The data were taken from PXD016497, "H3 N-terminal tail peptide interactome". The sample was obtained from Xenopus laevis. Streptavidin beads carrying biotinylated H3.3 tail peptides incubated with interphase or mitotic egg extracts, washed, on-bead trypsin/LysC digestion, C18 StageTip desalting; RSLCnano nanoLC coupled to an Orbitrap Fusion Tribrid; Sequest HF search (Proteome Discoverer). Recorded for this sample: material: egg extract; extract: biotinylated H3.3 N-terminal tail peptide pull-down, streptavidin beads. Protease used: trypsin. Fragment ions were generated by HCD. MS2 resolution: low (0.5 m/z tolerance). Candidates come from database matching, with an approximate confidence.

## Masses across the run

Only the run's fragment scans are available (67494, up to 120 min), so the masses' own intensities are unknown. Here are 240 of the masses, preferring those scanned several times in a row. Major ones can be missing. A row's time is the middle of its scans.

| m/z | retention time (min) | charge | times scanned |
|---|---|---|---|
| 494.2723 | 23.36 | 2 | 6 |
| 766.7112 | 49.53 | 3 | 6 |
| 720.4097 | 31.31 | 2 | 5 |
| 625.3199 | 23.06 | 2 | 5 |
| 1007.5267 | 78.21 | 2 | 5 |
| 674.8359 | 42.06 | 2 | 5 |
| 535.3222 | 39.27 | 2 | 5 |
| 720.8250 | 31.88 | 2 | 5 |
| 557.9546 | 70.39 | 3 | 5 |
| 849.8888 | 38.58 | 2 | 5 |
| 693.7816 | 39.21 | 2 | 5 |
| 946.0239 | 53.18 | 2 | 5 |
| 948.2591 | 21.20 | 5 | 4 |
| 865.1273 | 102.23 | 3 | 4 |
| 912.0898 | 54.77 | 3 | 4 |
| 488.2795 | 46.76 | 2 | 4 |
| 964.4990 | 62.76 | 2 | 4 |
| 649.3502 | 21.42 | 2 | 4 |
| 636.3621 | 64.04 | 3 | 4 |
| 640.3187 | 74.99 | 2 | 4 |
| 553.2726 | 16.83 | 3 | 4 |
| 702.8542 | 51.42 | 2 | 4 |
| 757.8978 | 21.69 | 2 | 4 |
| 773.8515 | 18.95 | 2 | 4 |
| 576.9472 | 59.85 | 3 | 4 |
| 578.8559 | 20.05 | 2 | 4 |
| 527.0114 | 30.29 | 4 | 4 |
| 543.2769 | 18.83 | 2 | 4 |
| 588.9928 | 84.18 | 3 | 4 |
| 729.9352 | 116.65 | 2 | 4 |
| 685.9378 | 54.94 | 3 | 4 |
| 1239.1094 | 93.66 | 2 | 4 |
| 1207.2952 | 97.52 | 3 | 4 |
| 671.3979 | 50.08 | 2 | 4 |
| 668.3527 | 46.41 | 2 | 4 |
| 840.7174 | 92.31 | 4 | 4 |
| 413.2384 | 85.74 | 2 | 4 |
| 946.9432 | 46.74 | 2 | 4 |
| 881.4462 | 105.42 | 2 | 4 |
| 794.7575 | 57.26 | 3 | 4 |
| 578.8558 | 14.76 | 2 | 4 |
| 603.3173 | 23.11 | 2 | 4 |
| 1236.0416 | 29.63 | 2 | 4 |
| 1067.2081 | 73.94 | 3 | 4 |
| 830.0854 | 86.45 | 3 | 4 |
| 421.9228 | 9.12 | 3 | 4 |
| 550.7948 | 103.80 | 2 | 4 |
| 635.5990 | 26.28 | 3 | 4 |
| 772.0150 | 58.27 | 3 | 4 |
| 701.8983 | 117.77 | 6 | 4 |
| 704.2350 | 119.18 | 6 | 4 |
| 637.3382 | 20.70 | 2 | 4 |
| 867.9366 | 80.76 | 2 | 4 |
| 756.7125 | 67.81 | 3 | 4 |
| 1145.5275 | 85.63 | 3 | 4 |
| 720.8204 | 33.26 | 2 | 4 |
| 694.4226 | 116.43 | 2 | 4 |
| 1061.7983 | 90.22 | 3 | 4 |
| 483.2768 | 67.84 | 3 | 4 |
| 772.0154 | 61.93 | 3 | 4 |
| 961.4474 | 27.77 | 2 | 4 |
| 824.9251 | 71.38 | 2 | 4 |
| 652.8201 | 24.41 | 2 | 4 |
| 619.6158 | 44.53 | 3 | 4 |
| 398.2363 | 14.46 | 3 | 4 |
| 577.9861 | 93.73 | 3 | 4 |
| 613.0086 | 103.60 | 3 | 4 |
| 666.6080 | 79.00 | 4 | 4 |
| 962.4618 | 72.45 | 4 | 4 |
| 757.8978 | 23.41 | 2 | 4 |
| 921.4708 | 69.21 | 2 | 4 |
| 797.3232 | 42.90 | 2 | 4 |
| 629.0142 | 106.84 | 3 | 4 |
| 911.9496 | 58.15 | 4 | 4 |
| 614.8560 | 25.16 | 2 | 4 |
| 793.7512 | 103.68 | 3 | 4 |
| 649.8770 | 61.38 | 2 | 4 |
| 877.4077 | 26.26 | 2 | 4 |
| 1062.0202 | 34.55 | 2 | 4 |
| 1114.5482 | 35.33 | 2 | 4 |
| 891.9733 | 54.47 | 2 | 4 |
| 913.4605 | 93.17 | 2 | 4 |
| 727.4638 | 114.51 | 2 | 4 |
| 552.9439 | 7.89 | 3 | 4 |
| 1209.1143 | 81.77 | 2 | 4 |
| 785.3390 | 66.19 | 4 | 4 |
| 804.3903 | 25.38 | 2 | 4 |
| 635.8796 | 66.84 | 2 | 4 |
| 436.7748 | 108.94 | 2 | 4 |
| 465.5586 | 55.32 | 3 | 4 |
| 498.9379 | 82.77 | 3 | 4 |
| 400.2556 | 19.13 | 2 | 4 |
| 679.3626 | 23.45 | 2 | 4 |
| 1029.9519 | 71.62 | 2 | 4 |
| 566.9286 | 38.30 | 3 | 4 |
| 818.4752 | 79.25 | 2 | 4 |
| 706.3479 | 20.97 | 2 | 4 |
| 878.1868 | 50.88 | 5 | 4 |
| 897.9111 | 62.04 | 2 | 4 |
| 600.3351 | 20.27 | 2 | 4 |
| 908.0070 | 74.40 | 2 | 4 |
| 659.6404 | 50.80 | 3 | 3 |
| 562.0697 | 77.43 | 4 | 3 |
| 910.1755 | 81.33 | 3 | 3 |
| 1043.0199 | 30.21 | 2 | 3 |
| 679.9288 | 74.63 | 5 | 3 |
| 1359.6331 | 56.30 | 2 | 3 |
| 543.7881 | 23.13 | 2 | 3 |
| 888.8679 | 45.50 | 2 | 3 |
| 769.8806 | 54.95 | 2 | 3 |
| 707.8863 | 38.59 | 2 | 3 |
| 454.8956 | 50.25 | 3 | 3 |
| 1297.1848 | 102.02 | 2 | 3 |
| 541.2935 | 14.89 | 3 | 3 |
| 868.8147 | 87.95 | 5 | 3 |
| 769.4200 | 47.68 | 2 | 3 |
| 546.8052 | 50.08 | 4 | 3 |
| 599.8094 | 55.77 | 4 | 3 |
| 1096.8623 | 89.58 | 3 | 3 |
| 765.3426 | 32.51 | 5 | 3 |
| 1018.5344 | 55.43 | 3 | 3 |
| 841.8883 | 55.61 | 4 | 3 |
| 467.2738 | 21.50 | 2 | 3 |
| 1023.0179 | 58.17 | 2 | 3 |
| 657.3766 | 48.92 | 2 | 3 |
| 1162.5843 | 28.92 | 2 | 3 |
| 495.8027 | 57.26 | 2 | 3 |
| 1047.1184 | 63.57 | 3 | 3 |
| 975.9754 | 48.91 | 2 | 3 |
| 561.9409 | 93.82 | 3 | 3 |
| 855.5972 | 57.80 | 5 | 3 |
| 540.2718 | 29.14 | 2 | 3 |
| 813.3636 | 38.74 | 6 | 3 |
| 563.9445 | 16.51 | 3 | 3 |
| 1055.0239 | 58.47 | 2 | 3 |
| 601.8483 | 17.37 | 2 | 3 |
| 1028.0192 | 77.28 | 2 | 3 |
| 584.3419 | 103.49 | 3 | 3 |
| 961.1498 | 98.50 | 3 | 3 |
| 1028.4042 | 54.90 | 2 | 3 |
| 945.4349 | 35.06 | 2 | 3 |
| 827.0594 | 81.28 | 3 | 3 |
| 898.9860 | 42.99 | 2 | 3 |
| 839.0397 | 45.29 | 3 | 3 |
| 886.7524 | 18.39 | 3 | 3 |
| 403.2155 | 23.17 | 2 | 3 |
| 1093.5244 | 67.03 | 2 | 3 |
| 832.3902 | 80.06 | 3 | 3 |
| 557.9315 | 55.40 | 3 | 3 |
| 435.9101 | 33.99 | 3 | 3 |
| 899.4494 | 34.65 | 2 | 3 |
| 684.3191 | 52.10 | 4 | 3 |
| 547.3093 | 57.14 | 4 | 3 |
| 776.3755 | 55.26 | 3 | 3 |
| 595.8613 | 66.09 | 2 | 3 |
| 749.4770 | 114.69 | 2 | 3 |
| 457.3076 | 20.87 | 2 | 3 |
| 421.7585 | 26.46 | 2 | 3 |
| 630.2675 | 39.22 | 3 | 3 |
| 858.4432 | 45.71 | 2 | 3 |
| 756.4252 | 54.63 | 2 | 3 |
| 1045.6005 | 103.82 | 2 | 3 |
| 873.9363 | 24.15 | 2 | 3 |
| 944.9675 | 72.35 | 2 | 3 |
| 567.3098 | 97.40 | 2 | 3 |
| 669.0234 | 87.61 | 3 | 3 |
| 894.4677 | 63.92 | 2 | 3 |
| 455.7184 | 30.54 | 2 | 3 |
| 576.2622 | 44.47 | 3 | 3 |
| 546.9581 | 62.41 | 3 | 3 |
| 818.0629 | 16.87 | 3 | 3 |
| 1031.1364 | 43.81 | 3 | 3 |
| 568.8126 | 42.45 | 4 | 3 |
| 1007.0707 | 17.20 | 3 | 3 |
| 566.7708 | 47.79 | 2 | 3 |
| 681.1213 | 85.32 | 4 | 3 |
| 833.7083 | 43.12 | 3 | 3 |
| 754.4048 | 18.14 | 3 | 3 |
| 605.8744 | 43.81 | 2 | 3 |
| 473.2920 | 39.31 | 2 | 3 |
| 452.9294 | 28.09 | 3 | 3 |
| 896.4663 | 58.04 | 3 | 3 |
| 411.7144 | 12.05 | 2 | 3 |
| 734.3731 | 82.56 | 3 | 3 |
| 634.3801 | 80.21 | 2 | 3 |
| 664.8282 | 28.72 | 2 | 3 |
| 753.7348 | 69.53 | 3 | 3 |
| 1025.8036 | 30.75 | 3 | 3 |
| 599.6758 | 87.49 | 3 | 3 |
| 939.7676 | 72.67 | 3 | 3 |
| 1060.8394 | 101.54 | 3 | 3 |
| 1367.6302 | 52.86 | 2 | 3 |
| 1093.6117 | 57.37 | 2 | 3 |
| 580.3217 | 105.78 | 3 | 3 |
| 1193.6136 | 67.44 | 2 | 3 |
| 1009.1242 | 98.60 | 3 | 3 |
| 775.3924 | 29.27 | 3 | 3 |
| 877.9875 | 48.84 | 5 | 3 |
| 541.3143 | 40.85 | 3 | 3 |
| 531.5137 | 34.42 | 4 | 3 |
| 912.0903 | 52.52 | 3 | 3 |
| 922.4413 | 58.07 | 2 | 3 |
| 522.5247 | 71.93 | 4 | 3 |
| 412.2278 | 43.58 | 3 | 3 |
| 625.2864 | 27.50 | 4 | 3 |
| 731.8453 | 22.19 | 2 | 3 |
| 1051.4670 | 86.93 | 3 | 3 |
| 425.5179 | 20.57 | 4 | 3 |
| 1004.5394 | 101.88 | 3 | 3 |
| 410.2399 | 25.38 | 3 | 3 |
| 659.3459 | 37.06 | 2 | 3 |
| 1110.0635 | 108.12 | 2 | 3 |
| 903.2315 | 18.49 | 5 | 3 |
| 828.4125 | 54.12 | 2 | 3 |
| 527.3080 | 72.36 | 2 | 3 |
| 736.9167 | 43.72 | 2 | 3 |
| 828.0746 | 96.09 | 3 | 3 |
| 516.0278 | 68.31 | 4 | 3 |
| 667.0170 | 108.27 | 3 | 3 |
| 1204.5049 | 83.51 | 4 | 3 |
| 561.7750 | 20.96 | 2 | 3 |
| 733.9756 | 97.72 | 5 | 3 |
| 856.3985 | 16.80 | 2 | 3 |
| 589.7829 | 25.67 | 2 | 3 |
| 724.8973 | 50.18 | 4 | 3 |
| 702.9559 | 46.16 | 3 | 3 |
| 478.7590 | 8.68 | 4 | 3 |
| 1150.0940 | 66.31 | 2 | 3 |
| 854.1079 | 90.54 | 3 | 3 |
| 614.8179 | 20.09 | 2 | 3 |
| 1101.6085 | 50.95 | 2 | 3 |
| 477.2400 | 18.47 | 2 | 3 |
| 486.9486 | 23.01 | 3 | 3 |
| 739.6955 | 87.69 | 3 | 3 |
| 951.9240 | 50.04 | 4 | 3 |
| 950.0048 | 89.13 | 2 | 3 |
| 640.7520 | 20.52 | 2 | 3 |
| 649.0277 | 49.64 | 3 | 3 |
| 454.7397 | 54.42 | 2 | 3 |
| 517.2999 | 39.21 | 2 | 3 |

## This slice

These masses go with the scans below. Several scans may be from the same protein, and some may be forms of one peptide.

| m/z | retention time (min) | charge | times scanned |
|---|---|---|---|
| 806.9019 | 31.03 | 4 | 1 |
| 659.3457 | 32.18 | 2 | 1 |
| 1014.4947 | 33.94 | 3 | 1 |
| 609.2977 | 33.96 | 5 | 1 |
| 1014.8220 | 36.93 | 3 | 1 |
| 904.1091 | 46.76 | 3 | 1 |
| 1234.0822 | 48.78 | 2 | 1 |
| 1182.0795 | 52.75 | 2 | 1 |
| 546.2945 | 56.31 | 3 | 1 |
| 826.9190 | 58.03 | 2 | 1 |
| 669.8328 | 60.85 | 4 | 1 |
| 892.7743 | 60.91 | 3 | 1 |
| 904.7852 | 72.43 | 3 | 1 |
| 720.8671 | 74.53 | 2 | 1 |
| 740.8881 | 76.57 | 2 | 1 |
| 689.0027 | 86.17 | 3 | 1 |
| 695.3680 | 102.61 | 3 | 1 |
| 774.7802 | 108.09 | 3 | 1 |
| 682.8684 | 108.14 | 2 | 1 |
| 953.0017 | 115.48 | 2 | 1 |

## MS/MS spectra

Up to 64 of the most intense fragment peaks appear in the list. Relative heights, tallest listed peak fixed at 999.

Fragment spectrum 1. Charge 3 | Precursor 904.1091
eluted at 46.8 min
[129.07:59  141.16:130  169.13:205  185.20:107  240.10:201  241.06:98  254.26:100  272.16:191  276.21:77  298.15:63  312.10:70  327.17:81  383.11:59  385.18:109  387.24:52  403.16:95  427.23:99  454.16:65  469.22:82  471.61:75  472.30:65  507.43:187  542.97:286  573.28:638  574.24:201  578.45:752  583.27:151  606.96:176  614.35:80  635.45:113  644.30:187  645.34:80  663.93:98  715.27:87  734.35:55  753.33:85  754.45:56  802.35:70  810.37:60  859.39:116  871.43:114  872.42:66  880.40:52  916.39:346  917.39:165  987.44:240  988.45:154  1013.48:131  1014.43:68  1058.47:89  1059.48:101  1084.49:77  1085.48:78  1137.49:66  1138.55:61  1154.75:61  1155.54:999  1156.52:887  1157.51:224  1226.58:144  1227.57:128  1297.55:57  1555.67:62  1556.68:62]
Proposed peptides:
  LASMPSGGAVAAAAGGGSAAPAAGGSAAPAEEK (high, 99%)
From: Large ribosomal subunit protein P2 (rplp2.S, Q6GQC6)
Assigned peaks: 129.07 (y1-H2O+) | 185.20 (b2+) | 272.16 (b3+) | 276.21 (y2+) | 385.18 (b4-H2O+) | 387.24 (y3-H2O+) | 403.16 (b4+) | 507.43 (b12++) | 542.97 (b13++) | 573.28 (y5+) | 574.24 (y5+ isotope) | 578.45 (y13++ or b14++) | 606.96 (b15++) | 635.45 (b16++) | 644.30 (y6+ or b7+) | 663.93 (b17++) | 715.27 (y7+) | 802.35 (y8+) | 859.39 (y9+) | 871.43 (b10+) | 872.42 (b10+ isotope) | 916.39 (y10+) | 917.39 (y10+ isotope) | 987.44 (y11+) | 988.45 (y11+ isotope) | 1013.48 (b12+) | 1014.43 (b12+ isotope) | 1058.47 (y12+) | 1084.49 (b13+) | 1154.75 (y29++) | 1155.54 (y13+ or b14+) | 1226.58 (y14+) | 1227.57 (y14+ isotope) | 1297.55 (y15+)

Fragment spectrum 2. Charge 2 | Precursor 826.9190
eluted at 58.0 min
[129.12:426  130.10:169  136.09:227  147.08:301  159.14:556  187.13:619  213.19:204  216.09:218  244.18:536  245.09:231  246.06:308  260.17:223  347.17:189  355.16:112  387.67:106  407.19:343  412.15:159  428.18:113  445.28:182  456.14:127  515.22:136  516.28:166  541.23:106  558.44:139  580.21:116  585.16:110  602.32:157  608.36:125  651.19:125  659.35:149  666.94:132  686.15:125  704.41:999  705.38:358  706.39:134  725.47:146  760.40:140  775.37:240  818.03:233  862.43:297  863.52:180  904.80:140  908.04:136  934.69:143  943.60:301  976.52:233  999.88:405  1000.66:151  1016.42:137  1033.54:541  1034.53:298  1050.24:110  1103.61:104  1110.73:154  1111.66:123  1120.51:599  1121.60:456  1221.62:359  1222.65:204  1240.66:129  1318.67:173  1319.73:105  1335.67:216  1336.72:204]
Proposed peptides:
  SVMNTSGNSAPSLFLK (high, 99%)
From: CCR4-NOT transcription complex subunit 10-B (cnot10-b, Q6NU53) (or a close relative)
Assigned peaks: 129.12 (y1-H2O+) | 147.08 (y1+) | 159.14 (a2+) | 187.13 (b2+) | 260.17 (y2+) | 407.19 (y3+) | 515.22 (b5-H2O+) | 516.28 (b5-NH3+) | 602.32 (b6-H2O+ or y12-H2O++) | 659.35 (b7-H2O+ or y13-H2O++) | 704.41 (y6+) | 705.38 (y6+ isotope) | 775.37 (y7+) | 818.03 (p-H2O++) | 862.43 (y8+) | 863.52 (y8+ isotope) | 976.52 (y9+) | 1033.54 (y10+) | 1034.53 (y10+ isotope) | 1120.51 (y11+) | 1121.60 (y11+ isotope) | 1221.62 (y12+) | 1222.65 (y12+ isotope) | 1318.67 (y13-NH3+) | 1319.73 (y13-NH3+ isotope) | 1335.67 (y13+) | 1336.72 (y13+ isotope)

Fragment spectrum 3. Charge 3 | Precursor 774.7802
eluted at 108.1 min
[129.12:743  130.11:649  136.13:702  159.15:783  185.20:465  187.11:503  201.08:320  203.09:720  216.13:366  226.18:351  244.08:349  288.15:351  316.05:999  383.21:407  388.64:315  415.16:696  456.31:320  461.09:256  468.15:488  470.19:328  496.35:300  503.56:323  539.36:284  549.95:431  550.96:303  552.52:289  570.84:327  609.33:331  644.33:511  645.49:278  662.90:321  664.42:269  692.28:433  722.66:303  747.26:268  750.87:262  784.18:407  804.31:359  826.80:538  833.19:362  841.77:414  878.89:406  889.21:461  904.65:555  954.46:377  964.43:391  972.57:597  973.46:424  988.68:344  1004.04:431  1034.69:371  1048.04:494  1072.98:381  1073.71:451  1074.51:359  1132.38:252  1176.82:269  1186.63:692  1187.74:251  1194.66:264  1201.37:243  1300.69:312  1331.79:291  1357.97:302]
Proposed peptides:
  WEVIIGSTHILTPAIFLNGLK (high, 99%)
From: Syntaxin-binding protein 2 (LOC108711655, A0A1L8H2E8)
Assigned peaks: 129.12 (y1-H2O+) | 159.15 (W immonium) | 216.13 (y4++) | 288.15 (a2+) | 316.05 (b2+) | 415.16 (b3+) | 750.87 (b14-H2O++) | 841.77 (y16++) | 954.46 (y18++ or y9-H2O+) | 972.57 (y9+) | 973.46 (y9+ isotope) | 1004.04 (y19++ or b18++) | 1073.71 (y10+) | 1074.51 (y10+ isotope) | 1186.63 (y11+) | 1187.74 (y11+ isotope)

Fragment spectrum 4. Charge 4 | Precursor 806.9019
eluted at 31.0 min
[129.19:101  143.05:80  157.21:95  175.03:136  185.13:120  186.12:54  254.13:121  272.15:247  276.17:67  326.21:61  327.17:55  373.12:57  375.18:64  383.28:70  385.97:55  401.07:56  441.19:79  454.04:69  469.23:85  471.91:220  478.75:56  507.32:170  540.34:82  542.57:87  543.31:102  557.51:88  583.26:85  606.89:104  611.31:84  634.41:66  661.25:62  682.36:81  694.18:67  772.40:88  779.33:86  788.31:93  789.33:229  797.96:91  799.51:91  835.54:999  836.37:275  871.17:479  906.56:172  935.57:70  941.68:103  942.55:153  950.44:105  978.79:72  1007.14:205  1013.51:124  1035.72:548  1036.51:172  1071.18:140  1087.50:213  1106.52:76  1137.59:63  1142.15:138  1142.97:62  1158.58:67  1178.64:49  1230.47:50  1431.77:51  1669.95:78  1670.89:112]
Relative to scan 1, the neutral mass is about 514.27 Da heavier. Recurring here: scan 1's b2+, b3+, b12+, b12++ and y2+. Shifted by that mass: that scan's y5+ to 1087.50 (y9+ here).
Proposed peptides:
  LASMPSGGAVAAAAGGGSAAPAAGGSAAPAEEKKEEK (high, 99%)
From: Large ribosomal subunit protein P2 (rplp2.S, Q6GQC6)
Assigned peaks: 129.19 (y1-H2O+) | 157.21 (a2+) | 185.13 (b2+) | 254.13 (b3-H2O+) | 272.15 (b3+) | 276.17 (y2+) | 375.18 (a4+) | 471.91 (b11++) | 507.32 (b12++) | 661.25 (y5+) | 772.40 (b9+) | 835.54 (y17++) | 871.17 (y18++) | 906.56 (y19++) | 941.68 (y33+++ or y20-NH3++) | 942.55 (b11+) | 950.44 (y20++) | 1007.14 (y22++) | 1013.51 (b12+) | 1035.72 (y23++) | 1071.18 (y24++) | 1087.50 (y9+) | 1106.52 (y25++) | 1137.59 (b14-H2O+) | 1142.15 (y26++) | 1158.58 (y10+) | 1669.95 (y17+)

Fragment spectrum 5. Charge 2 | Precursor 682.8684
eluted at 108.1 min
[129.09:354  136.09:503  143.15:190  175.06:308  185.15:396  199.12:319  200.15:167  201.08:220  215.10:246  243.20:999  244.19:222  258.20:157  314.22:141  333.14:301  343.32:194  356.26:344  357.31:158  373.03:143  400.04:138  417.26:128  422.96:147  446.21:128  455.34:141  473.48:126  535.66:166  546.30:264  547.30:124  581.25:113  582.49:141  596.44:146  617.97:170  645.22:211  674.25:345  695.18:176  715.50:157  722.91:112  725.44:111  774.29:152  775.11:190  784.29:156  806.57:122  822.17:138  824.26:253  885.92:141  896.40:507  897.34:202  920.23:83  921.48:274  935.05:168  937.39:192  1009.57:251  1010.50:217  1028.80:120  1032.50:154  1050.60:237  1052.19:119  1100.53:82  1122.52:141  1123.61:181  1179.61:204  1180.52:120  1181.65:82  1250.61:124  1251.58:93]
Proposed peptides:
  LELIGMDFIWK (fairly high, 90%)
From: Ubiquitin carboxyl-terminal hydrolase 24 (XELAEV_18023036mg, A0A974D4C1)
Assigned peaks: 129.09 (y1-H2O+) | 215.10 (a2+) | 243.20 (b2+) | 333.14 (y2+) | 356.26 (b3+) | 446.21 (y3+) | 674.25 (p-H2O++) | 896.40 (y7+) | 897.34 (y7+ isotope) | 1009.57 (y8+) | 1032.50 (b9+) | 1122.52 (y9+)

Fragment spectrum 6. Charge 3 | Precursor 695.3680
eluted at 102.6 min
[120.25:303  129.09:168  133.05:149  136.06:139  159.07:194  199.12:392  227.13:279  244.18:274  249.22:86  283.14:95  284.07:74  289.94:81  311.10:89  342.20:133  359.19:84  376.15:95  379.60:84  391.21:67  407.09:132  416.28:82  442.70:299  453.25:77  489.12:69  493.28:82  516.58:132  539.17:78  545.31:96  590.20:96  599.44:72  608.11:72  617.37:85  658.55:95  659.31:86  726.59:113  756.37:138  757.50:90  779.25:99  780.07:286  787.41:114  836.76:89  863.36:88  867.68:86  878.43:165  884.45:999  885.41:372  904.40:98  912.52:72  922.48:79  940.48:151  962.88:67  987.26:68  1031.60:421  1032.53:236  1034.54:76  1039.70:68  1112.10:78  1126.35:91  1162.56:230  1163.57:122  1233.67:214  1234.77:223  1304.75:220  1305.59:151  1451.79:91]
Proposed peptides:
  ILDQYFAAMFPELELRK (high, 99%)
From: 2'-deoxynucleoside 5'-phosphate N-hydrolase 1 (LOC108716560, A0A8J0VFD4)
Assigned peaks: 120.25 (F immonium) | 129.09 (y1-H2O+) | 136.06 (Y immonium) | 199.12 (a2+) | 227.13 (b2+) | 342.20 (b3+) | 416.28 (y3+) | 442.70 (y7++) | 516.58 (y8++) | 539.17 (y13+++) | 545.31 (y4+) | 617.37 (y10++) | 658.55 (y5+) | 726.59 (y12++) | 787.41 (y6+) | 884.45 (y7+) | 885.41 (y7+ isotope) | 904.40 (b8-H2O+) | 922.48 (b8+) | 1031.60 (y8+) | 1032.53 (y8+ isotope) | 1162.56 (y9+) | 1163.57 (y9+ isotope) | 1233.67 (y10+) | 1304.75 (y11+) | 1305.59 (y11+ isotope) | 1451.79 (y12+)

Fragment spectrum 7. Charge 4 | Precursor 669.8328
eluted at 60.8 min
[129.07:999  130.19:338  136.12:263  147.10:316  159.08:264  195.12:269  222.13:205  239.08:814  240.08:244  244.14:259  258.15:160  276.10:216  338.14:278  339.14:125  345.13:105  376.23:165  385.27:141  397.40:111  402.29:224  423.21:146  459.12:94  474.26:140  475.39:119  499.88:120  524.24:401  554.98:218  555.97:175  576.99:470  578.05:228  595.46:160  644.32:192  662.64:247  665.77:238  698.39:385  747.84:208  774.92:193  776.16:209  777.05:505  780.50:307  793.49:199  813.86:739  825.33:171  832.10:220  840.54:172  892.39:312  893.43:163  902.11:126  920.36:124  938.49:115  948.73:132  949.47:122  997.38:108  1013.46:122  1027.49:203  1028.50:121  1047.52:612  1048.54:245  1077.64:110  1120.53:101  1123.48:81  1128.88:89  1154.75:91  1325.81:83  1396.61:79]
Proposed peptides:
  THVGEKELCQGVAGDTLMRDIFEK (high, 99%)
From: Apoptosis regulatory protein Siva (XELAEV_18039747mg, A0A974H8M9)
Assigned peaks: 129.07 (y1-H2O+) | 147.10 (y1+) | 239.08 (b2+) | 258.15 (y2-H2O+) | 276.10 (y2+) | 338.14 (b3+) | 423.21 (y3+) | 524.24 (b5+) | 576.99 (y9++) | 698.39 (y12++) | 747.84 (y13++) | 780.50 (y21+++) | 813.86 (b16++ or y22+++) | 840.54 (y15++) | 892.39 (y16++) | 920.36 (y7-H2O+) | 938.49 (y7+) | 948.73 (y17++) | 997.38 (b9+) | 1013.46 (b19++ or y18++)

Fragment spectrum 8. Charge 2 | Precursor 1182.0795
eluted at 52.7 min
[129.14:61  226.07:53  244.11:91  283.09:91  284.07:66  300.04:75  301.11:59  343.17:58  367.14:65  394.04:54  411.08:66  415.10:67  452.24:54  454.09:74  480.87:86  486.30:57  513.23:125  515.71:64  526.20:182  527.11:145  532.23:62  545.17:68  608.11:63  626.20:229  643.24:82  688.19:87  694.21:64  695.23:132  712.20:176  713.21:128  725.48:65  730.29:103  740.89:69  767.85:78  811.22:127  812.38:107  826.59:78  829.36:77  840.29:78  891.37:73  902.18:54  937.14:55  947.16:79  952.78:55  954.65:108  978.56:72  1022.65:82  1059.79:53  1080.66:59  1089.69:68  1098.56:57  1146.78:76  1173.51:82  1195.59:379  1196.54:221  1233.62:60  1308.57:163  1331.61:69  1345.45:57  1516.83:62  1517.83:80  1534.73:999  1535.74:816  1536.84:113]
Proposed peptides:
  ENGQDVSVPELPSGQTVIGHDGK (high, 99%)
From: Apoptosis regulatory protein Siva (XELAEV_18039747mg, A0A974H8M9)
Assigned peaks: 129.14 (y1-H2O+) | 226.07 (b2-H2O+) | 244.11 (b2+) | 283.09 (b3-H2O+) | 411.08 (b4-H2O+) | 513.23 (y5+) | 526.20 (b5-H2O+) | 626.20 (b6-NH3+) | 643.24 (b6+) | 712.20 (b7-H2O+) | 725.48 (y7+) | 730.29 (b7+) | 767.85 (y15++) | 811.22 (b8-H2O+) | 826.59 (y8+) | 829.36 (b8+) | 954.65 (y9+) | 1098.56 (y11+) | 1195.59 (y12+) | 1196.54 (y12+ isotope) | 1308.57 (y13+) | 1516.83 (y15-H2O+) | 1517.83 (y15-NH3+) | 1534.73 (y15+) | 1535.74 (y15+ isotope)

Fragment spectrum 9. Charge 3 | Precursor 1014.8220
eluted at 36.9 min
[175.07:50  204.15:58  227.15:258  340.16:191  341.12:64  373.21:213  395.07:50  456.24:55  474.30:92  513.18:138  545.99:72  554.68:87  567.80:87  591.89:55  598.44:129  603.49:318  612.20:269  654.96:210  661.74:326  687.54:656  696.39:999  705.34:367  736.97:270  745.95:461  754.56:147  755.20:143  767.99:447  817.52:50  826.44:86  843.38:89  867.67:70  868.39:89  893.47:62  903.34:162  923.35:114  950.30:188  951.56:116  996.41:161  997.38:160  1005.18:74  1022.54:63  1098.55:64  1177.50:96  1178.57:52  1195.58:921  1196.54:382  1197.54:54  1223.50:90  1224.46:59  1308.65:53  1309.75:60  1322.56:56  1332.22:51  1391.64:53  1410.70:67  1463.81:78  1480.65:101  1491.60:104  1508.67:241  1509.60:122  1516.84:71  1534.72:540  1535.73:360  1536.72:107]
Compared with scan 8, this peptide measures about 679.30 Da heavier. Recurring here: that scan's y5+, y8+, y11+, y12+, y13+, y15+ and y15++. Moved by the same mass: that scan's b2+ to 923.35 (b7+ here), b6+ to 1322.56 (b11+ here), b8+ to 1508.67 (b13+ here).
Proposed peptides:
  QEHQREN(deam)GQDVSVPELPSGQTVIGHDGK (fairly high, 85%)
  QEHQRENGQ(deam)DVSVPELPSGQTVIGHDGK (very low, 5%)
Same sequence; the site is what is uncertain.
From: Apoptosis regulatory protein Siva (XELAEV_18039747mg, A0A974H8M9)
Assigned peaks, assuming the first: 204.15 (y2+) | 340.16 (b5++) | 395.07 (b3+) | 456.24 (y4+) | 513.18 (y5+) | 554.68 (b9++) | 598.44 (y12++) | 612.20 (b10++) | 654.96 (y13++) | 661.74 (b11++) | 705.34 (b12++) | 745.95 (y22+++) | 755.20 (b13++) | 767.99 (y15++) | 817.52 (y16++) | 826.44 (y8+) | 867.67 (b15++) | 923.35 (b7+) | 1098.55 (y11+) | 1177.50 (y12-H2O+) | 1195.58 (y12+) | 1196.54 (y12+ isotope) | 1223.50 (b10+) | 1224.46 (b10+ isotope) | 1308.65 (y13+) | 1322.56 (b11+) | 1391.64 (b12-H2O+) | 1480.65 (a13+) | 1491.60 (b13-NH3+) | 1508.67 (b13+) | 1509.60 (b13+ isotope) | 1516.84 (y15-H2O+) | 1534.72 (y15+) | 1535.73 (y15+ isotope)

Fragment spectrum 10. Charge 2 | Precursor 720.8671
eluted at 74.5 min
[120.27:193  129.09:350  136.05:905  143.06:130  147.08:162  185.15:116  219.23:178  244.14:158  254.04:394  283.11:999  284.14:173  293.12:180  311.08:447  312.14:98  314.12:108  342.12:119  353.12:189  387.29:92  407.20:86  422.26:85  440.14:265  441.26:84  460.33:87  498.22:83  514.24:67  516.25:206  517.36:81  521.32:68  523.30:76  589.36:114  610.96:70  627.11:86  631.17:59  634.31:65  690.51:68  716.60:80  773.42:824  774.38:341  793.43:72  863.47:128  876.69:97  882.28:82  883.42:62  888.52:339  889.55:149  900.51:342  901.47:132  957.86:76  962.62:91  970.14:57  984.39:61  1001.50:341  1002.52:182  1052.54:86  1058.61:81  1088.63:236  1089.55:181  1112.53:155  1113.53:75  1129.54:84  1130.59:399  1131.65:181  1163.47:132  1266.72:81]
Proposed peptides:
  FYELDPSESLLK (high, 99%)
From: Box C/D snoRNA protein 1 (znhit6.S, A0A8J0V263)
Assigned peaks: 129.09 (y1-H2O+) | 136.05 (Y immonium) | 147.08 (y1+) | 283.11 (a2+) | 293.12 (b2-H2O+) | 311.08 (b2+) | 387.29 (y7++) | 422.26 (b3-H2O+) | 440.14 (b3+) | 441.26 (b3+ isotope) | 460.33 (y4+) | 589.36 (y5+) | 773.42 (y7+) | 774.38 (y7+ isotope) | 888.52 (y8+) | 889.55 (y8+ isotope) | 984.39 (y9-NH3+) | 1001.50 (y9+) | 1002.52 (y9+ isotope) | 1112.53 (y10-H2O+) | 1130.59 (y10+) | 1131.65 (y10+ isotope) | 1163.47 (b10-H2O+)

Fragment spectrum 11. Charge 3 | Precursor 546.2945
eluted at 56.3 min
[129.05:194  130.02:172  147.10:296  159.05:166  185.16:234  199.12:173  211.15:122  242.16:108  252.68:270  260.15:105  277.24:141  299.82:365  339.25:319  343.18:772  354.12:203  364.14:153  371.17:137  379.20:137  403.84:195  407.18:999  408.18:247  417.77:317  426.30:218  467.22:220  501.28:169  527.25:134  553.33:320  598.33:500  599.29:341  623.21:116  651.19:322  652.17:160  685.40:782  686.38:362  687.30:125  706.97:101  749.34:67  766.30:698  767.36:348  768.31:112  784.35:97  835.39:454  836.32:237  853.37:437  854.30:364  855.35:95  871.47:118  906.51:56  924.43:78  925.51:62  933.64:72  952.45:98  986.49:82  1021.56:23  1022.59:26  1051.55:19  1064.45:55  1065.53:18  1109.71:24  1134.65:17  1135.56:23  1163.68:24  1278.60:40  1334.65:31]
Proposed peptides:
  RSYPFDSVSPLQLK (high, 99%)
From: Apoptosis regulatory protein Siva (XELAEV_18039747mg, A0A974H8M9)
Assigned peaks: 129.05 (a1+ or y1-H2O+) | 147.10 (y1+) | 242.16 (y2-H2O+) | 252.68 (b4++) | 260.15 (y2+) | 299.82 (y5++) | 343.18 (y6++) | 371.17 (y3-NH3+) | 379.20 (a3+) | 407.18 (b3+) | 408.18 (b3+ isotope) | 501.28 (y4+) | 598.33 (y5+) | 651.19 (b5+) | 652.17 (b5+ isotope) | 685.40 (y6+) | 686.38 (y6+ isotope) | 749.34 (b6-NH3+) | 766.30 (b6+) | 767.36 (b6+ isotope) | 784.35 (y7+) | 835.39 (b7-H2O+) | 836.32 (b7-H2O+ isotope) | 853.37 (b7+) | 871.47 (y8+) | 924.43 (a8+) | 952.45 (b8+) | 986.49 (y9+) | 1021.56 (b9-H2O+)

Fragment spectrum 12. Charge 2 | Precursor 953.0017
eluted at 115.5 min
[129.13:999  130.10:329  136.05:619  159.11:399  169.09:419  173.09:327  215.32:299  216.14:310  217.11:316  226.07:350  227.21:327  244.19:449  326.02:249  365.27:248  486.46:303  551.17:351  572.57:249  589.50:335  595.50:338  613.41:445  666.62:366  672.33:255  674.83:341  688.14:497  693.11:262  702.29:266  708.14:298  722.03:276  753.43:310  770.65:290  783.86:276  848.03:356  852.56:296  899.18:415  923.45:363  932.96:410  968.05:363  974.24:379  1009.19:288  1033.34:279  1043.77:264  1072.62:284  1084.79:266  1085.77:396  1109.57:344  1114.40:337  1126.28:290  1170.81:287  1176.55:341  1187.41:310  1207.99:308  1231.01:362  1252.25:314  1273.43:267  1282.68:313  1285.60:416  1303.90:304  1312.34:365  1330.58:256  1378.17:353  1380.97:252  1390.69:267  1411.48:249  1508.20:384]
Proposed peptides: unassigned

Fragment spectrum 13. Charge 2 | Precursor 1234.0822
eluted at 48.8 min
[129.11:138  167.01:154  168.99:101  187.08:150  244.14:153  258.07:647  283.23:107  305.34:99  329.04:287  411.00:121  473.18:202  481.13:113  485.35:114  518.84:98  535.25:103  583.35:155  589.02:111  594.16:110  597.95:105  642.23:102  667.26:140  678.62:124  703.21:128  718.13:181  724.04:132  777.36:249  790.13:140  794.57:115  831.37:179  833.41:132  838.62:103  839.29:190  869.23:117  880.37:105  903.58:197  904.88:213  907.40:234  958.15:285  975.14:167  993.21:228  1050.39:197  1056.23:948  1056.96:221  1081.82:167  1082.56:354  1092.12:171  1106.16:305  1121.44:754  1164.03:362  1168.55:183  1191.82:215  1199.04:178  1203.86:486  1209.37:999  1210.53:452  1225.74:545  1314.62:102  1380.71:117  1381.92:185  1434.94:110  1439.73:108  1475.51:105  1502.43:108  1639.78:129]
Proposed peptides:
  AADVPVEFEEHHLSEVQNMASK (fairly high, 90%)
From: Isocitrate dehydrogenase [NAD] subunit, mitochondrial (XELAEV_18008676mg, A0A974HZV4)
Assigned peaks: 258.07 (b3+) | 329.04 (a4+) | 535.25 (b6-H2O+) | 777.36 (y7+) | 958.15 (b9+) | 993.21 (y9+) | 1056.23 (y18++) | 1081.82 (b19++) | 1106.16 (y10+) | 1225.74 (p-NH3++)

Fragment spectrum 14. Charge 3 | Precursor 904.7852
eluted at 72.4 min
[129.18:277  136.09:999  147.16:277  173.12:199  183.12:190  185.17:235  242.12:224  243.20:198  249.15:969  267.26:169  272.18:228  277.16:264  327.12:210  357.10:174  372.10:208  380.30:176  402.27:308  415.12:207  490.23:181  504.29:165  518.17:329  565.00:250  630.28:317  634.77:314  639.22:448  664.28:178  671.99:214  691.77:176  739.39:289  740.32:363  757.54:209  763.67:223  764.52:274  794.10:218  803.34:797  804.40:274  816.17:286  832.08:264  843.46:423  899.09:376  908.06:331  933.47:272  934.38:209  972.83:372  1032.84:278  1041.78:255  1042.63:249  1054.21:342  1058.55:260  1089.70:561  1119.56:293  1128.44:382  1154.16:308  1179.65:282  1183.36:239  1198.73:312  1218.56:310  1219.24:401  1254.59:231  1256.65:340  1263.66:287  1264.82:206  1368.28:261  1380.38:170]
Proposed peptides:
  YLEEAYEETAHIIEYNKELQVK (high, 99%)
From: Myotubularin-related protein 9 (mtmr9.L, Q5PQ14)
Assigned peaks: 129.18 (y1-H2O+) | 136.09 (Y immonium) | 147.16 (y1+) | 249.15 (a2+) | 277.16 (b2+) | 757.54 (y12++) | 843.46 (y14++) | 899.09 (p-H2O+++) | 908.06 (y15++) | 972.83 (y16++) | 1054.21 (y17++) | 1089.70 (y18++) | 1128.44 (b9+) | 1154.16 (y19++) | 1218.56 (y20++) | 1263.66 (y10+) | 1264.82 (y10+ isotope)

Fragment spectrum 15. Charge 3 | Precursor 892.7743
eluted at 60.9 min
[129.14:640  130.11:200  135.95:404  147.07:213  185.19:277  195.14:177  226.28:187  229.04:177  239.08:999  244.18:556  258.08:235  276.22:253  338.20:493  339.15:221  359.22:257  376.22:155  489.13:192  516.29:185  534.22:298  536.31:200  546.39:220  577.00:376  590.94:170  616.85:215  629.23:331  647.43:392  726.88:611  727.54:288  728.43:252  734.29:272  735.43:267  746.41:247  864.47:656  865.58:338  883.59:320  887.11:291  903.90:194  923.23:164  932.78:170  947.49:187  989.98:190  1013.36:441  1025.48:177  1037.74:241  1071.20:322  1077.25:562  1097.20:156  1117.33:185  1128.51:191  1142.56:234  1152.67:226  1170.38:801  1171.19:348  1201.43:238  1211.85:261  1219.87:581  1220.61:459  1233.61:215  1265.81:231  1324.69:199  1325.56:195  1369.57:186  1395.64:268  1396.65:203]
Same neutral mass as scan 7, in a different charge state and at about the same time. Shared peaks include scan 7's b2+, b3+, y1+, y2+ and y9++.
Proposed peptides:
  THVGEKELCQGVAGDTLMRDIFEK (fairly high, 90%)
From: Apoptosis regulatory protein Siva (XELAEV_18039747mg, A0A974H8M9)
Assigned peaks: 129.14 (y1-H2O+) | 147.07 (y1+) | 239.08 (b2+) | 258.08 (y2-H2O+) | 276.22 (y2+) | 338.20 (b3+) | 536.31 (y4+) | 577.00 (y9++) | 887.11 (p-H2O+++) | 1013.36 (y18++ or b19++) | 1071.20 (b20++) | 1077.25 (y19++) | 1152.67 (y9+) | 1170.38 (y21++) | 1201.43 (b22++) | 1219.87 (y22++) | 1265.81 (b23++) | 1324.69 (y11+) | 1325.56 (y11+ isotope) | 1395.64 (y12+) | 1396.65 (y12+ isotope)

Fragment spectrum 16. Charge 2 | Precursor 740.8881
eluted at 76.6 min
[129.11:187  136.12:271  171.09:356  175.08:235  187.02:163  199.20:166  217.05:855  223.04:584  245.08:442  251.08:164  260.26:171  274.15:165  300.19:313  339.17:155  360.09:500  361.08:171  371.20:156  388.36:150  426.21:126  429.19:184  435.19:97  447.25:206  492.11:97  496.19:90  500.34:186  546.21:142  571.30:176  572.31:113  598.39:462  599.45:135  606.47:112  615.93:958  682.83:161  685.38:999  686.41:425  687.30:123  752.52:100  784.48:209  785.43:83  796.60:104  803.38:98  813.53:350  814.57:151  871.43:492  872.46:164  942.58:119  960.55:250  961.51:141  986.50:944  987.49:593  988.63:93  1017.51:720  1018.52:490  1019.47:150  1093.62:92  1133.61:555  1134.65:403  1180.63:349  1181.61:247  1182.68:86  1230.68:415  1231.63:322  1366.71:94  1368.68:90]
Compared with scan 11, the neutral mass is about 156.10 Da lighter. Shared peaks include scan 11's y2+, y5+, y6+, y7+, y8+ and y9+. Moved by the same mass: that scan's b3+ to 251.08 (b2+ here).
Proposed peptides:
  SYPFDSVSPLQLK (high, 99%)
From: Apoptosis regulatory protein Siva (XELAEV_18039747mg, A0A974H8M9)
Assigned peaks: 129.11 (y1-H2O+) | 136.12 (Y immonium) | 223.04 (a2+) | 251.08 (b2+) | 260.26 (y2+) | 371.20 (y3-NH3+) | 388.36 (y3+) | 598.39 (y5+) | 599.45 (y5+ isotope) | 615.93 (y11++) | 685.38 (y6+) | 686.41 (y6+ isotope) | 784.48 (y7+) | 785.43 (y7+ isotope) | 871.43 (y8+) | 872.46 (y8+ isotope) | 986.50 (y9+) | 987.49 (y9+ isotope) | 1093.62 (b10+) | 1133.61 (y10+) | 1134.65 (y10+ isotope) | 1230.68 (y11+) | 1231.63 (y11+ isotope)

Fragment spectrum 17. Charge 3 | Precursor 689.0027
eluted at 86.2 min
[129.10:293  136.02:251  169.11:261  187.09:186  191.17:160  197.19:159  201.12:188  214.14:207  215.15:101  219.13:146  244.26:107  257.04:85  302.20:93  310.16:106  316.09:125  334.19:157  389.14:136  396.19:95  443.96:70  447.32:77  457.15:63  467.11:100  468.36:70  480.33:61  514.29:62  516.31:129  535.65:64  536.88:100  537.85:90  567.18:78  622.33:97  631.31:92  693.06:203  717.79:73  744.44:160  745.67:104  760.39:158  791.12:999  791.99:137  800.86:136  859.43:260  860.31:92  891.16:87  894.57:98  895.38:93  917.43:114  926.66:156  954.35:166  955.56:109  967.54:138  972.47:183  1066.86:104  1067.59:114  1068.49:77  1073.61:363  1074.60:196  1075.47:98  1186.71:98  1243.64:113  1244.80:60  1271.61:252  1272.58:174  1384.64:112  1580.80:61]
Proposed peptides:
  MSDMLDEGITIVEDVNKR (high, 99%)
From: Syntaxin-binding protein 2 (LOC108711655, A0A1L8H2E8)
Assigned peaks: 191.17 (a2+) | 201.12 (b2-H2O+) | 219.13 (b2+) | 316.09 (b3-H2O+ or y5++) | 334.19 (b3+) | 447.32 (b4-H2O+) | 516.31 (y4+) | 622.33 (y11++) | 631.31 (y5+) | 693.06 (b6+) | 717.79 (b13++) | 744.44 (y13++) | 760.39 (y6+) | 800.86 (y14++) | 859.43 (y7+) | 860.31 (y7+ isotope) | 967.54 (y17++) | 972.47 (y8+) | 1073.61 (y9+) | 1074.60 (y9+ isotope) | 1186.71 (y10+) | 1243.64 (y11+) | 1244.80 (y11+ isotope)

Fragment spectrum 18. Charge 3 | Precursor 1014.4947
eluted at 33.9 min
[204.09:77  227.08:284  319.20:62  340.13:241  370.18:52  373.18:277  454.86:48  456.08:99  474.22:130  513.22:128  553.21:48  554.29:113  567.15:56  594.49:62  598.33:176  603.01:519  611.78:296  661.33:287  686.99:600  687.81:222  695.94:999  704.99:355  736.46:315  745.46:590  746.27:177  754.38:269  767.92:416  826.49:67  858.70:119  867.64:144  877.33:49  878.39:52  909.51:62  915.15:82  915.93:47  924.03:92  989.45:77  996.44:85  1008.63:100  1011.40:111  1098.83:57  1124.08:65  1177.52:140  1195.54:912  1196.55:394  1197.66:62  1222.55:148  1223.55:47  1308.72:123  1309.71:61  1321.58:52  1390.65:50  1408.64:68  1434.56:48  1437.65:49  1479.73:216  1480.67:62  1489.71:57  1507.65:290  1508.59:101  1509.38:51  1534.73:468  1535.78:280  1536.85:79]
Relative to scan 9, the neutral mass is about 0.98 Da lighter. The peaks in common include that scan's y5+, y8+, y12+, y12++, y13+, y15+, y15++ and y22+++.
Proposed peptides:
  QEHQRENGQDVSVPELPSGQTVIGHDGK (high, 99%)
From: Apoptosis regulatory protein Siva (XELAEV_18039747mg, A0A974H8M9)
Assigned peaks: 204.09 (y2+) | 319.20 (y3+) | 340.13 (b5++) | 456.08 (y4+) | 474.22 (y14-H2O+++ or y14-NH3+++) | 513.22 (y5+) | 554.29 (b9++) | 598.33 (y12++) | 611.78 (b10++) | 661.33 (b5-H2O+ or b11++) | 704.99 (b12++) | 745.46 (y22+++) | 754.38 (b13++) | 767.92 (y15++) | 826.49 (y8+) | 858.70 (b15-H2O++ or b15-NH3++) | 867.64 (b15++) | 915.15 (b16-H2O++) | 924.03 (b16++) | 1008.63 (p-H2O+++) | 1011.40 (y10+) | 1177.52 (y12-H2O+) | 1195.54 (y12+) | 1196.55 (y12+ isotope) | 1222.55 (b10+) | 1223.55 (b10+ isotope) | 1308.72 (y13+) | 1309.71 (y13+ isotope) | 1321.58 (b11+) | 1390.65 (b12-H2O+) | 1408.64 (b12+) | 1437.65 (y14+) | 1479.73 (a13+) | 1489.71 (b13-H2O+) | 1507.65 (b13+) | 1508.59 (b13+ isotope) | 1534.73 (y15+) | 1535.78 (y15+ isotope)

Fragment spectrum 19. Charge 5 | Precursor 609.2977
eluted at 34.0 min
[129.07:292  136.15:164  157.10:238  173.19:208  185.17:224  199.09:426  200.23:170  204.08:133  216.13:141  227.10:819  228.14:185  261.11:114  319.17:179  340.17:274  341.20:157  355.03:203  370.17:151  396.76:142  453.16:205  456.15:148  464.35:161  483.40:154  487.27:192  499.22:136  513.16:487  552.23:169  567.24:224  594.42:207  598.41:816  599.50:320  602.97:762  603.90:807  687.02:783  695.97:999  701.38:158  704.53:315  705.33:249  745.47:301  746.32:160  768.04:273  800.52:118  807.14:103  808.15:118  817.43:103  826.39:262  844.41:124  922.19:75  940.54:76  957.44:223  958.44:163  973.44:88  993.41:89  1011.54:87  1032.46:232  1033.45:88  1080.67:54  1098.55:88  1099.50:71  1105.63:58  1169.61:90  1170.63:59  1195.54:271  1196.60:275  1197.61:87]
Proposed peptides:
  QEHQREN(deam)GQDVSVPELPSGQTVIGHDGK (low, 45%)
  Q(deam)EHQRENGQDVSVPELPSGQTVIGHDGK (very low, 20%)
  QEHQRENGQ(deam)DVSVPELPSGQTVIGHDGK (very low, 10%)
  QEHQRENGQDVSVPELPSGQTVIGHDGK via the M+1 peak (very low, 5%)
From: Apoptosis regulatory protein Siva (XELAEV_18039747mg, A0A974H8M9)
Assigned peaks, assuming the first: 129.07 (y1-H2O+) | 204.08 (y2+) | 319.17 (y3+) | 340.17 (b5++) | 456.15 (y4+) | 513.16 (y5+) | 598.41 (y12++) | 768.04 (y15++) | 817.43 (y16++) | 826.39 (y8+) | 973.44 (b17++) | 993.41 (y10-H2O+) | 1011.54 (y10+) | 1032.46 (y20++) | 1098.55 (y11+) | 1099.50 (y11+ isotope) | 1195.54 (y12+)

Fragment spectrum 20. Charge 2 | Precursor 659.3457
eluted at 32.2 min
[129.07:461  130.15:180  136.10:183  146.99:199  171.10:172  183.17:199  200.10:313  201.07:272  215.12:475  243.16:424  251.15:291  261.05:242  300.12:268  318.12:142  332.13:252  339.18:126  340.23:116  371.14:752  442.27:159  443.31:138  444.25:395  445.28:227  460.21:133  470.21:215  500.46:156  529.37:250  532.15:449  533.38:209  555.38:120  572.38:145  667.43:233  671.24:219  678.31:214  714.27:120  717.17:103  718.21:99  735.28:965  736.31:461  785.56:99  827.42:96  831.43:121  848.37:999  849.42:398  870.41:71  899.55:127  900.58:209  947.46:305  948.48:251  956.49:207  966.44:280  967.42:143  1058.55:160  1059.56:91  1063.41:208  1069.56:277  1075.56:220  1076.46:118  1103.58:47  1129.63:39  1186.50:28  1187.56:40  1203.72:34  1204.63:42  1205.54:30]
Proposed peptides:
  LEQVLGSMQANK (high, 99%)
From: Isocitrate dehydrogenase [NAD] subunit, mitochondrial (XELAEV_18008676mg, A0A974HZV4)
Assigned peaks: 129.07 (y1-H2O+) | 146.99 (y1+) | 215.12 (a2+) | 243.16 (b2+) | 261.05 (y2+) | 332.13 (y3+) | 371.14 (b3+) | 442.27 (a4+ or y4-H2O+) | 460.21 (y4+) | 470.21 (b4+) | 555.38 (a5+) | 678.31 (y6+) | 735.28 (y7+) | 736.31 (y7+ isotope) | 848.37 (y8+) | 849.42 (y8+ isotope) | 947.46 (y9+) | 1075.56 (y10+) | 1076.46 (y10+ isotope) | 1186.50 (y11-H2O+) | 1187.56 (y11-NH3+) | 1204.63 (y11+) | 1205.54 (y11+ isotope)

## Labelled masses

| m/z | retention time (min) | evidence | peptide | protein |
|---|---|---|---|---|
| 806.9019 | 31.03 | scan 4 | LASMPSGGAVAAAAGGGSAAPAAGGSAAPAEEKKEEK | rplp2.S |
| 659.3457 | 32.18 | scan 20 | LEQVLGSMQANK | Isocitrate dehydrogenase [NAD] subunit, mitochondrial (A0A974HZV4) |
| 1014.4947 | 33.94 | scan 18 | QEHQRENGQDVSVPELPSGQTVIGHDGK | Apoptosis regulatory protein Siva (A0A974H8M9) |
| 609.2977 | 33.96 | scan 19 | QEHQREN(deam)GQDVSVPELPSGQTVIGHDGK (modification uncertain) | Apoptosis regulatory protein Siva (A0A974H8M9) |
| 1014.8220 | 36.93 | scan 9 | QEHQREN(deam)GQDVSVPELPSGQTVIGHDGK (site uncertain) | Apoptosis regulatory protein Siva (A0A974H8M9) |
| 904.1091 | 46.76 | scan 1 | LASMPSGGAVAAAAGGGSAAPAAGGSAAPAEEK | rplp2.S |
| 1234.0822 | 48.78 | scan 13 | AADVPVEFEEHHLSEVQNMASK | Isocitrate dehydrogenase [NAD] subunit, mitochondrial (A0A974HZV4) |
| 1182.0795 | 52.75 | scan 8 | ENGQDVSVPELPSGQTVIGHDGK | Apoptosis regulatory protein Siva (A0A974H8M9) |
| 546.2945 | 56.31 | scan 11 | RSYPFDSVSPLQLK | Apoptosis regulatory protein Siva (A0A974H8M9) |
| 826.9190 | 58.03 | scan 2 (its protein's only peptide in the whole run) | SVMNTSGNSAPSLFLK | cnot10-b (or a close relative) (rests on one peptide) |
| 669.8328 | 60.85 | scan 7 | THVGEKELCQGVAGDTLMRDIFEK | Apoptosis regulatory protein Siva (A0A974H8M9) |
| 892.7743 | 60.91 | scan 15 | THVGEKELCQGVAGDTLMRDIFEK | Apoptosis regulatory protein Siva (A0A974H8M9) |
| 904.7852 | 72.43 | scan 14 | YLEEAYEETAHIIEYNKELQVK | mtmr9.L |
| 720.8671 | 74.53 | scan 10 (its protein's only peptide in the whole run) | FYELDPSESLLK | znhit6.S (rests on one peptide) |
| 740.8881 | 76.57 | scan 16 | SYPFDSVSPLQLK | Apoptosis regulatory protein Siva (A0A974H8M9) |
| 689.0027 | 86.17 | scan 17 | MSDMLDEGITIVEDVNKR | Syntaxin-binding protein 2 (A0A1L8H2E8) |
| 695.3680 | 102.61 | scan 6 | ILDQYFAAMFPELELRK | 2'-deoxynucleoside 5'-phosphate N-hydrolase 1 (A0A8J0VFD4) |
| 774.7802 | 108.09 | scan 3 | WEVIIGSTHILTPAIFLNGLK | Syntaxin-binding protein 2 (A0A1L8H2E8) |
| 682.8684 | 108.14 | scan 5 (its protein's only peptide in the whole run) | LELIGMDFIWK | Ubiquitin carboxyl-terminal hydrolase 24 (A0A974D4C1) (rests on one peptide) |
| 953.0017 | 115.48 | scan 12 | not assigned | - |

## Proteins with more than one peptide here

- Scans 1 and 4: 2 peptides of Large ribosomal subunit protein P2 (rplp2.S, Q6GQC6). These scans cover residues 62-98 of its 115 residues.
- Scans 3 and 17: 2 peptides of Syntaxin-binding protein 2 (LOC108711655, A0A1L8H2E8). These scans cover residues 47-64 and 562-582 of its 592 residues.
- Scans 7, 8, 9, 11, 15, 16, 18 and 19: 5 peptides of Apoptosis regulatory protein Siva (XELAEV_18039747mg, A0A974H8M9). These scans cover residues 4-41 and 57-84 of its 174 residues.
- Scans 13 and 20: 2 peptides of Isocitrate dehydrogenase [NAD] subunit, mitochondrial (XELAEV_18008676mg, A0A974HZV4). These scans cover residues 100-121 and 124-135 of its 413 residues.